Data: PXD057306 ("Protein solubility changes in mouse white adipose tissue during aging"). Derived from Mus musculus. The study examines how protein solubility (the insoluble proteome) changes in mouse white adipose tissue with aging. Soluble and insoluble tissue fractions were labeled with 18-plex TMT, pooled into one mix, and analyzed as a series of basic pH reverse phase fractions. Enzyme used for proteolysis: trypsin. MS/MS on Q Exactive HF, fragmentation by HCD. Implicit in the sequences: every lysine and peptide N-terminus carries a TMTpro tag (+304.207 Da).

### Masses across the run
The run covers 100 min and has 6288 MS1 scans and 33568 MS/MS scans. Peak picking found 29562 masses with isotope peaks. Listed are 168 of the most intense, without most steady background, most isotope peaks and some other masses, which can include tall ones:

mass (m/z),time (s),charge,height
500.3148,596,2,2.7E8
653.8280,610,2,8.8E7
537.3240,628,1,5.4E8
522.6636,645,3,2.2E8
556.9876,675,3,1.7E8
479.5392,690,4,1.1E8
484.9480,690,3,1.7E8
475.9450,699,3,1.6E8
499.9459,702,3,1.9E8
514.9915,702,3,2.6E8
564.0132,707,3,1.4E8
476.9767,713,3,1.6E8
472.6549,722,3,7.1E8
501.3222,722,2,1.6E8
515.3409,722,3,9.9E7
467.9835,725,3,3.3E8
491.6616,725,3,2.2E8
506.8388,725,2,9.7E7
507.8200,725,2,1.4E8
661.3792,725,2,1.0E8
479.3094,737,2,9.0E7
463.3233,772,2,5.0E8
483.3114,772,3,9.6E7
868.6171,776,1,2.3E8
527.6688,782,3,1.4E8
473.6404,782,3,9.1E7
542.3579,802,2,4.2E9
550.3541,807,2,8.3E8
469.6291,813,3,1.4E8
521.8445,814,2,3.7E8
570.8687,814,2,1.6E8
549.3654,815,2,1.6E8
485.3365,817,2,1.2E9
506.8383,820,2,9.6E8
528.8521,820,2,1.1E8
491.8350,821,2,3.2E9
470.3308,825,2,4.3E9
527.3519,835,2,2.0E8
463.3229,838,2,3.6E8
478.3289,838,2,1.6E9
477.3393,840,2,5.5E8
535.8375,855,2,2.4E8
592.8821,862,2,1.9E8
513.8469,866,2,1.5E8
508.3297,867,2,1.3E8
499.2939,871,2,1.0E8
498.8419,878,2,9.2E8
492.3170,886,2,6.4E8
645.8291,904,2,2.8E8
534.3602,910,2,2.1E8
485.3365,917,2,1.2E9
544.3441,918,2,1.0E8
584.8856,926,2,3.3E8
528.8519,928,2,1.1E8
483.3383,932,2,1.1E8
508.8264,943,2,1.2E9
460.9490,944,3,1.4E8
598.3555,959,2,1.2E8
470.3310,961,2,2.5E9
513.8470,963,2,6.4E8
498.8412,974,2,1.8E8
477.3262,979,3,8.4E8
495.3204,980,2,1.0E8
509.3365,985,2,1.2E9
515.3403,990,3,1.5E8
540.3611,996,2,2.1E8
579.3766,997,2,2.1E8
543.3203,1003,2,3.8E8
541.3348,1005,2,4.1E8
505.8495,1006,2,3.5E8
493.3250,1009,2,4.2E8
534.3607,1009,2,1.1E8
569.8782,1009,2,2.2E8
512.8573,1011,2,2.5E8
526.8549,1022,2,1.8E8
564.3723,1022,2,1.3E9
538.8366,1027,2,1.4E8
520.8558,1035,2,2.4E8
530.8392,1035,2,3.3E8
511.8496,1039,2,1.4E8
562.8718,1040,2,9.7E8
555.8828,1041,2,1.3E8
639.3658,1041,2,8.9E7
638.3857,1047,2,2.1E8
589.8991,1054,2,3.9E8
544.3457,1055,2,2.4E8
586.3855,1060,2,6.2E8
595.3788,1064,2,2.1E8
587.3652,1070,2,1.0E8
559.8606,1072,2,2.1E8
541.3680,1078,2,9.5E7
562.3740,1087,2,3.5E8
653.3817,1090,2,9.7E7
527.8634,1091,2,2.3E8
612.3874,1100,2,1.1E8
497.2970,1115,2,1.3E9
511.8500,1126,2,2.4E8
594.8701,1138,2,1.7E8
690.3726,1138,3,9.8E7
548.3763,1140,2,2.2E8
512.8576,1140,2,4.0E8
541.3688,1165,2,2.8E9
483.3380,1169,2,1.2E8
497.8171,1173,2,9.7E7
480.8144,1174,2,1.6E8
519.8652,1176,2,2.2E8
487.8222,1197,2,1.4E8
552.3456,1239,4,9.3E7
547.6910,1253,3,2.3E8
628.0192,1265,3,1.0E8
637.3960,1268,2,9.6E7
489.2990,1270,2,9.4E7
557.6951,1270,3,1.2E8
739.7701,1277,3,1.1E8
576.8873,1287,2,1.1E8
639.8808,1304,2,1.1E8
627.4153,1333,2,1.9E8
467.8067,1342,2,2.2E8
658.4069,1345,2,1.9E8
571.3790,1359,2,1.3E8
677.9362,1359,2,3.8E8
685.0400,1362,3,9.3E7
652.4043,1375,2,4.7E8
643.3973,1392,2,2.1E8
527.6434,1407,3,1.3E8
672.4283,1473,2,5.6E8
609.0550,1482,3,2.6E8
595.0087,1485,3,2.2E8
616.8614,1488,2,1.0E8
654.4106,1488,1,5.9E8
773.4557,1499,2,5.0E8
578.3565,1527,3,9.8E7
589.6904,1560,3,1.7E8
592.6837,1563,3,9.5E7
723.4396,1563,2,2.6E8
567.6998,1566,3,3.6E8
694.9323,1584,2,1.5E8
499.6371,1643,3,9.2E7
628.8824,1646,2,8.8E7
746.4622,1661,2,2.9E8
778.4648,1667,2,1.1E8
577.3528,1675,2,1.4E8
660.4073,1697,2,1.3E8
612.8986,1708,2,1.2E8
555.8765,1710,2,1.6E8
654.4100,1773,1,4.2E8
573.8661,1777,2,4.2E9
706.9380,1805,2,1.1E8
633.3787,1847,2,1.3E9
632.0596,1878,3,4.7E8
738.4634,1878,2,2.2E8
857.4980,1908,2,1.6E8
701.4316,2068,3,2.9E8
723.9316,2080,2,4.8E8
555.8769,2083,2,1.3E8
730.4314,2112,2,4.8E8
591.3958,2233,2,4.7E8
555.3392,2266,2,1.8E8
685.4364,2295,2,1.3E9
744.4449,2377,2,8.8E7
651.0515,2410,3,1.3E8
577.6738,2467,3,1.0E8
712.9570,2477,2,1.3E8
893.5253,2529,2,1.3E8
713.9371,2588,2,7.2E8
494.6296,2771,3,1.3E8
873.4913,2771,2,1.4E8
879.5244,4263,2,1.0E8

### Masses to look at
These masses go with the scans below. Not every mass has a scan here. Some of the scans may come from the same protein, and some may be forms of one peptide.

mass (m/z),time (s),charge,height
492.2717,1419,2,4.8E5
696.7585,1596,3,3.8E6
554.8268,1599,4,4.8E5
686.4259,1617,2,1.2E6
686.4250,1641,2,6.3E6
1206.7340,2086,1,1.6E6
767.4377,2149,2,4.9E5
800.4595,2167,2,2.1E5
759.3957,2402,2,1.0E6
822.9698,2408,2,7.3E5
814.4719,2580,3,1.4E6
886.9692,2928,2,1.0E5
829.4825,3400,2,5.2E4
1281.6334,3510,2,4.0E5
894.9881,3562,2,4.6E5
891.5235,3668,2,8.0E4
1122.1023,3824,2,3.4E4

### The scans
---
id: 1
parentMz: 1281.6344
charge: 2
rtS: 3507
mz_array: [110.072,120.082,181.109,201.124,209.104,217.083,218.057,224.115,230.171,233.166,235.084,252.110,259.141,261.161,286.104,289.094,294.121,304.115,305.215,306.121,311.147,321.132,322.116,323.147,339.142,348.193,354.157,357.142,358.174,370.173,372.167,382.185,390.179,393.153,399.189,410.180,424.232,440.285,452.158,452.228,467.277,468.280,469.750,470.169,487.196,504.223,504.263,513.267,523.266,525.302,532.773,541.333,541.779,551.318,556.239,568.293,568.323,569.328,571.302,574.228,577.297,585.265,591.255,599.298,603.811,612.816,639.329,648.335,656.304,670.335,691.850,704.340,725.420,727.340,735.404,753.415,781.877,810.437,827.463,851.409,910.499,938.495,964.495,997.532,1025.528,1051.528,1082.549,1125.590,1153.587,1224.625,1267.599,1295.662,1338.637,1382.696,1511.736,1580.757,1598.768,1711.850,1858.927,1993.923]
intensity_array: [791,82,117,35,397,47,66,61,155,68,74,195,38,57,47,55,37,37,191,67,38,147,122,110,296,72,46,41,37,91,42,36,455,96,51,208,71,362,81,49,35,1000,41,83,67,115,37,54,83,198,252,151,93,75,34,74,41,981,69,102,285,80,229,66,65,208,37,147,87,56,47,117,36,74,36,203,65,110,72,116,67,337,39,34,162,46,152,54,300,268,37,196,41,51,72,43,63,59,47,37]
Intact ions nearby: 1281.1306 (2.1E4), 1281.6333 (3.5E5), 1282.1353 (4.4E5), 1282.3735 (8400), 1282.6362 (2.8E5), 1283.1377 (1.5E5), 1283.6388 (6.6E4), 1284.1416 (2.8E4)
Explained peaks:
- b1, 468.280
- b2, 569.328
- Imm-H, 110.072
- y3, 390.179
- int. HA, 209.104
- a1, 440.285
- b6, 938.495
- b9, 1153.587
- int. SNH, 339.142
- b10, 1224.625
- y5, 591.255
- int. SNHA, 410.180
- b4, 753.415
- b11, 1295.662
- int. NH, 252.110
- whole tag, 305.215
- b7, 1025.528
- b8, 1082.549
- a2, 541.333
- int. SNH-H2O, 321.132
- y6, 704.340
- int. HA-CO, 181.109
- y7, 851.409
- y4, 504.223
- int. NHA, 323.147
- b5, 810.437
- y5-NH3, 574.228
- int. PSGQ, 370.173
- Imm-F, 120.082
- b2-H2O, 551.318
- b13, 1511.736
- int. SLF, 348.193
- int. LF-CO, 233.166
- a6, 910.499
- y4-NH3, 487.196
- b14, 1598.768
- int. NH-CO, 224.115
- b15, 1711.850
- int. LF, 261.161
- a9, 1125.590
- b12, 1382.696
- int. ISNH, 452.228
- b16, 1858.927
- int. SE, 217.083
- int. SES-H2O, 286.104
- y9, 1051.528
- b14-H2O, 1580.757
- y3-H2O, 372.167
- y12, 1338.637
- y8, 964.495
- y20, 1993.923
- int. SES, 304.115
- y11, 1267.599
- a4, 725.420
- b4-H2O, 735.404
- int. SL, 201.124
- a7, 997.532
Shortlist: {"YTPSGQSGAAASESLFISNHAY": 0.99}
From: Fructose-bisphosphate aldolase A (Aldoa, P05064)

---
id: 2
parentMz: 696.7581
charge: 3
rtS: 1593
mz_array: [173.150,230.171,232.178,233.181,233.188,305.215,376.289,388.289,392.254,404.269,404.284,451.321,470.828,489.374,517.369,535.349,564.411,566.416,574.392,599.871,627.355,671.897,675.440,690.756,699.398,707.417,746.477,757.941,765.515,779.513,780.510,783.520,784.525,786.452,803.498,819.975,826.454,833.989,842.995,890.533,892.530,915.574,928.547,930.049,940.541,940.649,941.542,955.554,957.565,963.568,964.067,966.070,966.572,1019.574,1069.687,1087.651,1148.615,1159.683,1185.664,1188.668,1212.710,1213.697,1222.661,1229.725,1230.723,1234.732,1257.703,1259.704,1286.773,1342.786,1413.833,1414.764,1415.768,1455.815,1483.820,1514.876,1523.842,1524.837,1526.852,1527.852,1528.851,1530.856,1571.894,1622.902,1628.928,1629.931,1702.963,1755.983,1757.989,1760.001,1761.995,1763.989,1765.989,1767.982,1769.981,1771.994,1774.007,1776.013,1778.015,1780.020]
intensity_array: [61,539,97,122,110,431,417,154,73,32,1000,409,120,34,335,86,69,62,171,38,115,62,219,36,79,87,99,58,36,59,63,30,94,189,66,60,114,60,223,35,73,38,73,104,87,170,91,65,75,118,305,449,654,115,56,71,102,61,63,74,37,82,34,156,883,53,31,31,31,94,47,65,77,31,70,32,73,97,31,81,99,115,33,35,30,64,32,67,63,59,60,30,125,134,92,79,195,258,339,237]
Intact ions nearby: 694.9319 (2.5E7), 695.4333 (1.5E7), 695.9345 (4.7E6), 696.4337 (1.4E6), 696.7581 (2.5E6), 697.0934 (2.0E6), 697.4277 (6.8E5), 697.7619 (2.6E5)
Explained peaks:
- b1, 404.284
- whole tag, 305.215
- a1, 376.289
- y1, 451.321
- b2, 517.369
- y11²⁺, 842.995
- b4, 675.440
- y10²⁺, 786.452
- b3, 574.392
- y3, 940.649
- y3²⁺, 470.828
- b8, 1019.574
- b9, 1148.615
- b5, 746.477
- y7, 1342.786
- y8²⁺, 707.417
- y4²⁺, 535.349
- b6, 803.498
- y7²⁺, 671.897
- y11-H2O²⁺, 833.989
- y9²⁺, 757.941
- y4, 1069.687
- y8, 1413.833
- y5²⁺, 599.871
- precursor-H2O³⁺, 690.756
- b7, 890.533
- a2, 489.374
- y10, 1571.894
- y9, 1514.876
Shortlist: {"VLGTAGSEEGKK": 0.99}
From: Quinone oxidoreductase (Cryz, P47199)

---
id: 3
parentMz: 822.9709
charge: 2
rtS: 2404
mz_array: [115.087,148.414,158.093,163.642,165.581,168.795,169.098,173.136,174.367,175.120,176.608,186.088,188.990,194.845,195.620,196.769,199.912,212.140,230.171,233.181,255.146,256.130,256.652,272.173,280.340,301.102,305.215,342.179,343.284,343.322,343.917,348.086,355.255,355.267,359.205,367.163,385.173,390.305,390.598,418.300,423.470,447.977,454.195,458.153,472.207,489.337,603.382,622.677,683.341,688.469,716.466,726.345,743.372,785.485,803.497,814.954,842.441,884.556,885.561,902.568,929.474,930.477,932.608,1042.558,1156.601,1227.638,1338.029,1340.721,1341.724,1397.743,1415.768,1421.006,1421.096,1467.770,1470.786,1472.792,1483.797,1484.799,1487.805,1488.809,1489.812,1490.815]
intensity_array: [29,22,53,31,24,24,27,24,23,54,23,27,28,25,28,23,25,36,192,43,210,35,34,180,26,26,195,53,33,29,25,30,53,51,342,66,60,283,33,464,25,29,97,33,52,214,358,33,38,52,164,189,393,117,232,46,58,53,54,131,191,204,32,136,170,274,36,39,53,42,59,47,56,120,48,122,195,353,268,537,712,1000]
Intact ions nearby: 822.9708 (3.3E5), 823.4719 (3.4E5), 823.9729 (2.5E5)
Explained peaks:
- b1, 418.300
- y7, 743.372
- b3, 603.382
- y3, 359.205
- a1, 390.305
- y12, 1227.638
- b5, 803.497
- b2, 489.337
- y2-NH3, 255.146
- y9+i, 930.477
- whole tag, 305.215
- y9, 929.474
- y7-NH3, 726.345
- y2, 272.173
- y11, 1156.601
- b4, 716.466
- y10, 1042.558
- b6, 902.568
- b5-H2O, 785.485
- int. PASE, 385.173
- y8, 842.441
- y1, 175.120
- b6-H2O+i, 885.561
- y3-NH3, 342.179
- y1-NH3, 158.093
- b6-H2O, 884.556
- int. PASES, 472.207
- a4, 688.469
- int. PAS, 256.130
- int. AN, 186.088
- int. PA, 169.098
Shortlist: {"LANISVPASESPR": 0.99}
From: 182 kDa tankyrase-1-binding protein (Tnks1bp1, P58871)

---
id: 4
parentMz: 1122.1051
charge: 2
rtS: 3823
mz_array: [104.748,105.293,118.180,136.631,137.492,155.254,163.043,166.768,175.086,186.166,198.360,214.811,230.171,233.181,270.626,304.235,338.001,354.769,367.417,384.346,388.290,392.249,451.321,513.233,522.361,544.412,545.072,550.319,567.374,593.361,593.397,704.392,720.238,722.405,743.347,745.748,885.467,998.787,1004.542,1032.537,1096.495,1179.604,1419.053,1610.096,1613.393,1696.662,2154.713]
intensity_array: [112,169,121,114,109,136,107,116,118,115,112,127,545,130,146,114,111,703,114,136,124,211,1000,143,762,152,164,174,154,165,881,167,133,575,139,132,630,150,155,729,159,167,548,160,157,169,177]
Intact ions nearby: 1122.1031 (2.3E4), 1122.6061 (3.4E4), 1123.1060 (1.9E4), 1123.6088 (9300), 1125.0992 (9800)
Explained peaks:
- y1, 451.321
- y3, 593.397
- y2, 522.361
- b7, 1032.537
- b6, 885.467
- b5, 722.405
- b1, 392.249
- b3, 550.319
- b8, 1179.604
- b5-H2O, 704.392
- a7, 1004.542
Shortlist: {"SASATYFFEDQVAAK": 0.99}
From: Platelet-activating factor acetylhydrolase (Pla2g7, Q60963)

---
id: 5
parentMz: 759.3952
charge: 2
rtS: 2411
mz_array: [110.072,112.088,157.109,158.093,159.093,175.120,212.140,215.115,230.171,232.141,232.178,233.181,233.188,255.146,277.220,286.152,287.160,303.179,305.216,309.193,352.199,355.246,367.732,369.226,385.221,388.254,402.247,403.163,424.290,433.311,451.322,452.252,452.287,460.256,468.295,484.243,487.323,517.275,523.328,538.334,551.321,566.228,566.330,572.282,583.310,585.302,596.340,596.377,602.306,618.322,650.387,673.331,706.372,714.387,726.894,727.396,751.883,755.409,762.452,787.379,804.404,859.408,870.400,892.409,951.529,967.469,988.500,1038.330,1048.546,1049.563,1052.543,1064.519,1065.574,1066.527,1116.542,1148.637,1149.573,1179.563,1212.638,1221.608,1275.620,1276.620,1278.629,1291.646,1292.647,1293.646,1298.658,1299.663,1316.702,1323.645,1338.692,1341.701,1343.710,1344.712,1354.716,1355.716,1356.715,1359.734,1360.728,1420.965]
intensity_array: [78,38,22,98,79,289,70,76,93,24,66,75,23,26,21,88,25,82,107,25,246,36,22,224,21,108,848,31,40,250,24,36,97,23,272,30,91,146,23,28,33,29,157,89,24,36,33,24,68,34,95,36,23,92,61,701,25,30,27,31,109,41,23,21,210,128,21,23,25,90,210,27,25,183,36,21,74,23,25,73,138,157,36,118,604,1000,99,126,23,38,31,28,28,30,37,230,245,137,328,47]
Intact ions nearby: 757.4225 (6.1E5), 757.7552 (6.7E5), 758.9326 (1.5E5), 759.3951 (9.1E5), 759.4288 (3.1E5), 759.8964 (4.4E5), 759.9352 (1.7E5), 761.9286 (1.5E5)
Explained peaks:
- y4, 402.247
- precursor-CH4SO²⁺, 727.396
- y1, 175.120
- b6-CH4SO, 1052.543
- y9, 1066.527
- y5, 517.275
- y8, 967.469
- y7, 804.404
- whole tag, 305.216
- y1-NH3, 158.093
- b3-CH4SO, 650.387
- b3, 714.387
- b2-CH4SO, 487.323
- y3-NH3, 286.152
- y3, 303.179
- Imm-W, 159.093
- y2-NH3, 215.115
- Imm-R-NH3, 112.088
- b1, 452.252
- b6, 1116.542
- y6, 618.322
- b2, 551.321
- int. WTD, 403.163
- y7-NH3, 787.379
- int. YWTD, 566.228
- y2, 232.141
- a2, 523.328
- y1-H2O, 157.109
- y4-NH3, 385.221
Shortlist: {"M(+15.99)VYWTDVAGR": 0.99}
From: Nidogen-2 (Nid2, O88322)
Probable second peptide in the scan: FNPVTGEVPPR, charge 2, m/z 758.93; its peaks: y3 369.226, y4 468.295, b2 566.330, y7 755.409, b4 762.452, y9 951.529, b7 1049.563, y10 1065.574, b8 1148.637

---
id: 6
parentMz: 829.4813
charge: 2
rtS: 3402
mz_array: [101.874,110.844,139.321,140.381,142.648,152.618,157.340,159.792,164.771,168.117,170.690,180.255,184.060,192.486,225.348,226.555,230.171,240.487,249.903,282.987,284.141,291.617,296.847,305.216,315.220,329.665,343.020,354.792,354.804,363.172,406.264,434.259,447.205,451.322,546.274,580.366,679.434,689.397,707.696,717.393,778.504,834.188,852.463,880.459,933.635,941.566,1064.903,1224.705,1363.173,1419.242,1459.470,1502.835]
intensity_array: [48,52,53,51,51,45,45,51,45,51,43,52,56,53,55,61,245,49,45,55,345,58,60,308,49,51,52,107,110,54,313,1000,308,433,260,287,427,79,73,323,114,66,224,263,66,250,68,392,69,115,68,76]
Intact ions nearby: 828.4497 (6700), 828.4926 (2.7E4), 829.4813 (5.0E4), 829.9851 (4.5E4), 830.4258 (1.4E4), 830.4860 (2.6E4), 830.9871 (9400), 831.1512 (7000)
Explained peaks:
- b1, 434.259
- y1, 451.322
- y3, 679.434
- y7, 1224.705
- int. PW, 284.141
- b3, 717.393
- a1, 406.264
- whole tag, 305.216
- int. PWY, 447.205
- y2, 580.366
- b4, 880.459
- int. PWYV, 546.274
- y5, 941.566
- a4, 852.463
- y4, 778.504
- a3, 689.397
Shortlist: {"EPWYVVEK": 0.99}
From: Mitochondrial tRNA-specific 2-thiouridylase 1 (Trmu, Q9DAT5)

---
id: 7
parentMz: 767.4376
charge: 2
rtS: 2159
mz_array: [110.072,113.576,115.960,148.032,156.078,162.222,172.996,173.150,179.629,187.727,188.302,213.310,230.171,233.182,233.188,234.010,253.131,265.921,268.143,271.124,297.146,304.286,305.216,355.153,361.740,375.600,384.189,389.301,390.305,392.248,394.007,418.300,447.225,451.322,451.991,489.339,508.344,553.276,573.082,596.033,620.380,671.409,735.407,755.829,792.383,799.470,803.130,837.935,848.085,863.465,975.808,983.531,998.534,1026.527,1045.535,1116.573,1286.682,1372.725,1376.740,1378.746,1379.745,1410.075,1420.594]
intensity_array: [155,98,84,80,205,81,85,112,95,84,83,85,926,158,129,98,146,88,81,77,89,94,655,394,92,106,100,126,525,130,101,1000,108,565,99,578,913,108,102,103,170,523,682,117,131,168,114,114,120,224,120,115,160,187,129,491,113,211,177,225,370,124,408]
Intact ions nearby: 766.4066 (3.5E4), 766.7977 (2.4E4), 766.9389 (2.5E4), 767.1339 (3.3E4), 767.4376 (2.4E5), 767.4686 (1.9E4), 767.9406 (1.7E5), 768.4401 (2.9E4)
Explained peaks:
- b1, 418.300
- y2, 508.344
- b4, 735.407
- whole tag, 305.216
- b2, 489.339
- y1, 451.322
- a1, 390.305
- y3, 671.409
- y7, 1116.573
- b5, 863.465
- b6, 1026.527
- b3, 620.380
- y4, 799.470
- a6, 998.534
- y6, 1045.535
Shortlist: {"IAMDQYGK": 0.99}
From: DnaJ heat shock protein family (Hsp40) member C13 (Dnajc13, D4AFX7)

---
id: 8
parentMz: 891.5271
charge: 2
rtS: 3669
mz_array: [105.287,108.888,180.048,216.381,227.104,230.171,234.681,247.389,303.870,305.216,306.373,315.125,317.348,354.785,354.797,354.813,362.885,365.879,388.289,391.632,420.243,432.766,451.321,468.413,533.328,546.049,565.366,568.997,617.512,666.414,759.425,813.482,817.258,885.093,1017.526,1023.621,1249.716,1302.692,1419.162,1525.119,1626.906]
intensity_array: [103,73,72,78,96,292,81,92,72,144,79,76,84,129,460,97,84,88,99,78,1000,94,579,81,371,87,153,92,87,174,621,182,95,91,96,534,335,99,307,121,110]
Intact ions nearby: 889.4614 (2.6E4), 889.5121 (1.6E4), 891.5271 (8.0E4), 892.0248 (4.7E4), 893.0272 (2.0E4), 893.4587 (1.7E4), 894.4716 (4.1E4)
Explained peaks:
- b1, 420.243
- b4, 759.425
- y1, 451.321
- y6, 1023.621
- b2, 533.328
- y8, 1249.716
- y4, 813.482
- y3, 666.414
- y2, 565.366
- whole tag, 305.216
- int. PE, 227.104
Shortlist: {"DLPEPLFTNK": 0.99}
From: StAR-related lipid transfer protein 13 (Stard13, Q923Q2)

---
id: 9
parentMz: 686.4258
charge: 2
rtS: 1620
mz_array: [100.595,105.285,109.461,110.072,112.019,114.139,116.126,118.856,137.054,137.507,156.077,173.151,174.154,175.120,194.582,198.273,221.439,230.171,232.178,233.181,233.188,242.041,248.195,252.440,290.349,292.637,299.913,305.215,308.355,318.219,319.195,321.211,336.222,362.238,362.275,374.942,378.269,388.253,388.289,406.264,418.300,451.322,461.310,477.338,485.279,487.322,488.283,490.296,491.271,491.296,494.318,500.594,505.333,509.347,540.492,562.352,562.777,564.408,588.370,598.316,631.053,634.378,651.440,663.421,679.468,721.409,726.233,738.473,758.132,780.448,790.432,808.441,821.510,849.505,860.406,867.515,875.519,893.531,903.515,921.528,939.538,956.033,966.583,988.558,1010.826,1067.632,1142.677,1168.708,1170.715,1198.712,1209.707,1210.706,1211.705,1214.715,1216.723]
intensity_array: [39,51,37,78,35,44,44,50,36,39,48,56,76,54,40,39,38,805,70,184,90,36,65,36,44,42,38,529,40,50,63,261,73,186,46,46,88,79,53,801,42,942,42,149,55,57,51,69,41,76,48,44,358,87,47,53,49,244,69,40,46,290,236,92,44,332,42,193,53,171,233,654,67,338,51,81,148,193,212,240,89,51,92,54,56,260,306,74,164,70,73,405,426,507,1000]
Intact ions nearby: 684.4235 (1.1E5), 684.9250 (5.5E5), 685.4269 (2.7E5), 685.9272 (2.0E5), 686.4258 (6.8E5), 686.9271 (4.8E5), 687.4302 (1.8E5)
Explained peaks:
- y1, 451.322
- b1, 406.264
- b5, 808.441
- whole tag, 305.215
- b2, 505.333
- y5-H2O, 849.505
- b4, 721.409
- b3, 634.378
- y2, 564.408
- b6, 921.528
- y3, 651.440
- b5-H2O, 790.432
- b6-H2O, 903.515
- a6, 893.531
- y4, 738.473
- a5, 780.448
- a2, 477.338
- y6, 966.583
- a1, 378.269
- y5, 867.515
- b2-H2O, 487.322
Shortlist: {"TVESSLK": 0.99}

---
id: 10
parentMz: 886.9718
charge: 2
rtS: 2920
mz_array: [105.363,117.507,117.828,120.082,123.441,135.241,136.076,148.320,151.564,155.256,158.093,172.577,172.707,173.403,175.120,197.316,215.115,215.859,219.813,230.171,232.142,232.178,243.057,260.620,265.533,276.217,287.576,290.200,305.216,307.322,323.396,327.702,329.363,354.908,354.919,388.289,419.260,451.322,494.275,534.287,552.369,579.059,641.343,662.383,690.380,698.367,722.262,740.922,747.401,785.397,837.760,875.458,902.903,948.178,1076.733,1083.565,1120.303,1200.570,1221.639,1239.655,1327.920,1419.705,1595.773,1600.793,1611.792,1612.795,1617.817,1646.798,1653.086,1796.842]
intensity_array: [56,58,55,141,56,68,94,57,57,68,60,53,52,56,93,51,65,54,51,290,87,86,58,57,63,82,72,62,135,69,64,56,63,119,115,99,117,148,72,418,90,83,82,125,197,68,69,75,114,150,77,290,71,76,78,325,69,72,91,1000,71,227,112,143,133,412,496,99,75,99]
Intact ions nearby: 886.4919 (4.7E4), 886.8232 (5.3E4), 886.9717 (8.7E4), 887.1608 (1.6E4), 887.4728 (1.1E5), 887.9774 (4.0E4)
Explained peaks:
- y12, 1239.655
- b2, 534.287
- y10, 1083.565
- b6, 875.458
- b4, 690.380
- y7, 785.397
- Imm-F, 120.082
- whole tag, 305.216
- a4, 662.383
- b1, 419.260
- b5, 747.401
- Imm-Y, 136.076
- y1, 175.120
- y12-H2O, 1221.639
- y2, 232.142
- y5, 641.343
- y4, 494.275
- y6, 698.367
- y2-NH3, 215.115
- y1-NH3, 158.093
Shortlist: {"NDGVGQISGFYVGR": 0.99}
From: Ferroptosis suppressor protein 1 (Aifm2, Q8BUE4)

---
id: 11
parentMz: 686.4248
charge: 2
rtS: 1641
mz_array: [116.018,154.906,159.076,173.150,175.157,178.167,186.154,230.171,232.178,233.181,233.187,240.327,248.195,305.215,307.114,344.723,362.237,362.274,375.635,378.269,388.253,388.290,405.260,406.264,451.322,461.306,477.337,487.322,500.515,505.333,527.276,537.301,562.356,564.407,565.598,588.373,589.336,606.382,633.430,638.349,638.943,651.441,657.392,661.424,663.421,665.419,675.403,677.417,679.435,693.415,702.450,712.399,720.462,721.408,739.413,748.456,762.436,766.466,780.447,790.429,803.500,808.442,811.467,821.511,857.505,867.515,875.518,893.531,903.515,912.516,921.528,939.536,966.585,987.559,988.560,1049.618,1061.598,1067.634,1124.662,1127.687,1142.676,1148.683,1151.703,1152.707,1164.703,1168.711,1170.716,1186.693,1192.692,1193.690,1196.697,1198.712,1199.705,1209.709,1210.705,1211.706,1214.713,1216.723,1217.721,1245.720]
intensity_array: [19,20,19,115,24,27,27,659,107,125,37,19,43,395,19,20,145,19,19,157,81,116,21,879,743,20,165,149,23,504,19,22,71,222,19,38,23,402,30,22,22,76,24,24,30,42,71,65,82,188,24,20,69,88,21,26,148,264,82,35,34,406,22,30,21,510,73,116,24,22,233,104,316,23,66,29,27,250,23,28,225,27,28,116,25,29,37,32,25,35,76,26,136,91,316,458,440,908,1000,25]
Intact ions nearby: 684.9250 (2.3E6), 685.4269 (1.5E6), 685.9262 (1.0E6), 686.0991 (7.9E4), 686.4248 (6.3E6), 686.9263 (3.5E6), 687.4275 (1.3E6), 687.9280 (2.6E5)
The same precursor as scan 9 and at about the same time. The peaks in common include that scan's b4, b5, b6, y1, y2, y3, y5 and y6.
Explained peaks:
- b1, 406.264
- y1, 451.322
- y5, 867.515
- b2, 505.333
- b5, 808.442
- a3, 606.382
- whole tag, 305.215
- y6, 966.585
- b6, 921.528
- y2, 564.407
- a4, 693.415
- a2, 477.337
- a1, 378.269
- b2-H2O, 487.322
- a6, 893.531
- b4, 721.408
- a5, 780.447
- y3, 651.441
- y4-H2O, 720.462
- precursor-H2O²⁺, 677.417
- b5-H2O, 790.429
- y3-H2O, 633.430
- b6-H2O, 903.515
Shortlist: {"TVESSLK": 0.90}

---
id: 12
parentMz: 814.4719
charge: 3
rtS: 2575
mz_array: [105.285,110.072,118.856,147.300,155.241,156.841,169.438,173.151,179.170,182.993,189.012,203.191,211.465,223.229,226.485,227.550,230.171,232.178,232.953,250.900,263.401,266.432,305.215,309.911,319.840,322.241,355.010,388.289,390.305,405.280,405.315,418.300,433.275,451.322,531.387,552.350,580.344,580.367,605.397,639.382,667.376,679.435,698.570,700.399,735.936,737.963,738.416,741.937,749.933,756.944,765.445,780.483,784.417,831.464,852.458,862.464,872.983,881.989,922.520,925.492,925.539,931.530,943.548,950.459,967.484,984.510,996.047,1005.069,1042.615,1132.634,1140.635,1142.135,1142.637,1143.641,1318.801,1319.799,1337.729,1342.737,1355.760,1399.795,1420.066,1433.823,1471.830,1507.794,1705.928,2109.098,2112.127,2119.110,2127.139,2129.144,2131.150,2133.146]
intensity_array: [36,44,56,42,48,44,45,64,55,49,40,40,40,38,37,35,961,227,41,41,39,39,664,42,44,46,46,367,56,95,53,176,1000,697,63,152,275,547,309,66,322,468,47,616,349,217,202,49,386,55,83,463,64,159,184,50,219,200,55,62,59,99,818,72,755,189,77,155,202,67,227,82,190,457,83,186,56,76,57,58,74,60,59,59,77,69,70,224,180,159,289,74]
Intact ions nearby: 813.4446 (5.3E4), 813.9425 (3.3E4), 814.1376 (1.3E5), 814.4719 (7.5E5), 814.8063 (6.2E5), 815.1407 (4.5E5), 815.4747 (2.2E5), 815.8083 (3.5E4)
Explained peaks:
- b1, 433.275
- y5, 943.548
- b6, 967.484
- y1, 451.322
- whole tag, 305.215
- b7²⁺, 700.399
- y2, 580.367
- y3, 679.435
- y4, 780.483
- b8²⁺, 749.933
- b3, 667.376
- b2, 580.344
- b10-H2O²⁺, 872.983
- y7²⁺, 737.963
- y6, 1042.615
- b4, 738.416
- b10²⁺, 881.989
- b5, 852.458
- b9²⁺, 831.464
- y12²⁺, 1005.069
- a2, 552.350
- b11²⁺, 931.530
- a1, 405.280
- b12²⁺, 996.047
- b6-NH3, 950.459
- a3, 639.382
- y5-H2O, 925.539
- b7, 1399.795
- b11-H2O²⁺, 922.520
Shortlist: {"QFSANDKVYTVEK": 0.99}
From: Phosphoglucomutase-1 (Pgm1, Q9D0F9)

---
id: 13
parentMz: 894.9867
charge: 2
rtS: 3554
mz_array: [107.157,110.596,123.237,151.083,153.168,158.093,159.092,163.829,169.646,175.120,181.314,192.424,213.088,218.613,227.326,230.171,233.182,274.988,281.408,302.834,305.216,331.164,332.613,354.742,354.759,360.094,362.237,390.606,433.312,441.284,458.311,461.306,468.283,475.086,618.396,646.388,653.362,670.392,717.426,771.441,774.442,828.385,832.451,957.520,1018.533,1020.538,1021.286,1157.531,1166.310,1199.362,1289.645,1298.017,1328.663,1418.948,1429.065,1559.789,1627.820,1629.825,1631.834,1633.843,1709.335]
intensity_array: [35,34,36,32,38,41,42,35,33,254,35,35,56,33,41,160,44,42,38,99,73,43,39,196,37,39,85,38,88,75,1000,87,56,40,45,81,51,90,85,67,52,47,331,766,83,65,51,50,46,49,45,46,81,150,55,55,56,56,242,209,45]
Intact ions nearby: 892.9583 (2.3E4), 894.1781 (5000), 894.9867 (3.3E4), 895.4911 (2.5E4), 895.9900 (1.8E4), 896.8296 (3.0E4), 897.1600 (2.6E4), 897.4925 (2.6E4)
Explained peaks:
- y4, 458.311
- y8, 957.520
- b6, 832.451
- y1, 175.120
- y6, 670.392
- a2, 433.312
- b2, 461.306
- b5, 717.426
- b1, 362.237
- b7, 1018.533
- b4, 646.388
- y12, 1328.663
- y4-NH3, 441.284
- whole tag, 305.216
- y7, 771.441
- int. PD, 213.088
- y6-NH3, 653.362
- a4, 618.396
- Imm-W, 159.092
- y1-NH3, 158.093
Shortlist: {"GVGQADWTPDLGLR": 0.99}
From: 182 kDa tankyrase-1-binding protein (Tnks1bp1, P58871)

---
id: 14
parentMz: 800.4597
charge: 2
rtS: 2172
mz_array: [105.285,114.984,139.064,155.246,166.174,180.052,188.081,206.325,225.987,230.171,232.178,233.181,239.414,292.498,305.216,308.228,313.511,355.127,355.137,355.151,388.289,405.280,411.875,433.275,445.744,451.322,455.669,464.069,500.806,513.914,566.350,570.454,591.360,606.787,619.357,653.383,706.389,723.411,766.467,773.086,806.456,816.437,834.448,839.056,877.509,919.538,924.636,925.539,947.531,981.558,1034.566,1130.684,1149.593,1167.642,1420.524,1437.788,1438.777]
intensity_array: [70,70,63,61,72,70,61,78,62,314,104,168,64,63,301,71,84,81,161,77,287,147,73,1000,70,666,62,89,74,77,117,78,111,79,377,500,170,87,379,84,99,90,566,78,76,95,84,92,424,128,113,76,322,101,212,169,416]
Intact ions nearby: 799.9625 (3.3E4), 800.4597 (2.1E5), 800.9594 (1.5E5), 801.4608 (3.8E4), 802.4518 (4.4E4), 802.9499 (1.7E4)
Explained peaks:
- b1, 433.275
- y1, 451.322
- b4, 834.448
- y3, 653.383
- b5, 947.531
- y4, 766.467
- b2, 619.357
- b7, 1149.593
- whole tag, 305.216
- b3, 706.389
- a1, 405.280
- y6, 981.558
- y2, 566.350
- b6, 1034.566
- a2, 591.360
- y7, 1167.642
- a4, 806.456
- a5, 919.538
- b4-H2O, 816.437
Shortlist: {"QWSQLSDK": 0.99}
From: Nucleolar transcription factor 1 (Ubtf, P25976)

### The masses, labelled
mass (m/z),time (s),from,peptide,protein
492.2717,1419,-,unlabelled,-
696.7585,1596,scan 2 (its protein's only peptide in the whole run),VLGTAGSEEGKK,Cryz (rests on one peptide)
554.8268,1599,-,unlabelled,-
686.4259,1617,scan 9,TVESSLK,-
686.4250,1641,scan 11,TVESSLK,-
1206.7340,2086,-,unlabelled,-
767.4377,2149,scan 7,IAMDQYGK,Dnajc13
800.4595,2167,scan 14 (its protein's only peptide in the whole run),QWSQLSDK,Ubtf (rests on one peptide)
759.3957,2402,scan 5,M(+15.99)VYWTDVAGR,Nid2
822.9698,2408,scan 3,LANISVPASESPR,Tnks1bp1
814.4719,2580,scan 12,QFSANDKVYTVEK,Pgm1
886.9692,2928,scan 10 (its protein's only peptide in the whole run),NDGVGQISGFYVGR,Aifm2 (rests on one peptide)
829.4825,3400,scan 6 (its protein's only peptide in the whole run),EPWYVVEK,Trmu (rests on one peptide)
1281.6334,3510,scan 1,YTPSGQSGAAASESLFISNHAY,Aldoa
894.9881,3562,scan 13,GVGQADWTPDLGLR,Tnks1bp1
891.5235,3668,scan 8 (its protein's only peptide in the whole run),DLPEPLFTNK,Stard13 (rests on one peptide)
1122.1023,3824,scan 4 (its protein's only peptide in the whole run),SASATYFFEDQVAAK,Pla2g7 (rests on one peptide)

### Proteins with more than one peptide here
- Scans 3 and 13: 2 peptides of 182 kDa tankyrase-1-binding protein (Tnks1bp1, P58871). These scans cover residues 290-302 and 1268-1281 of its 1720 residues.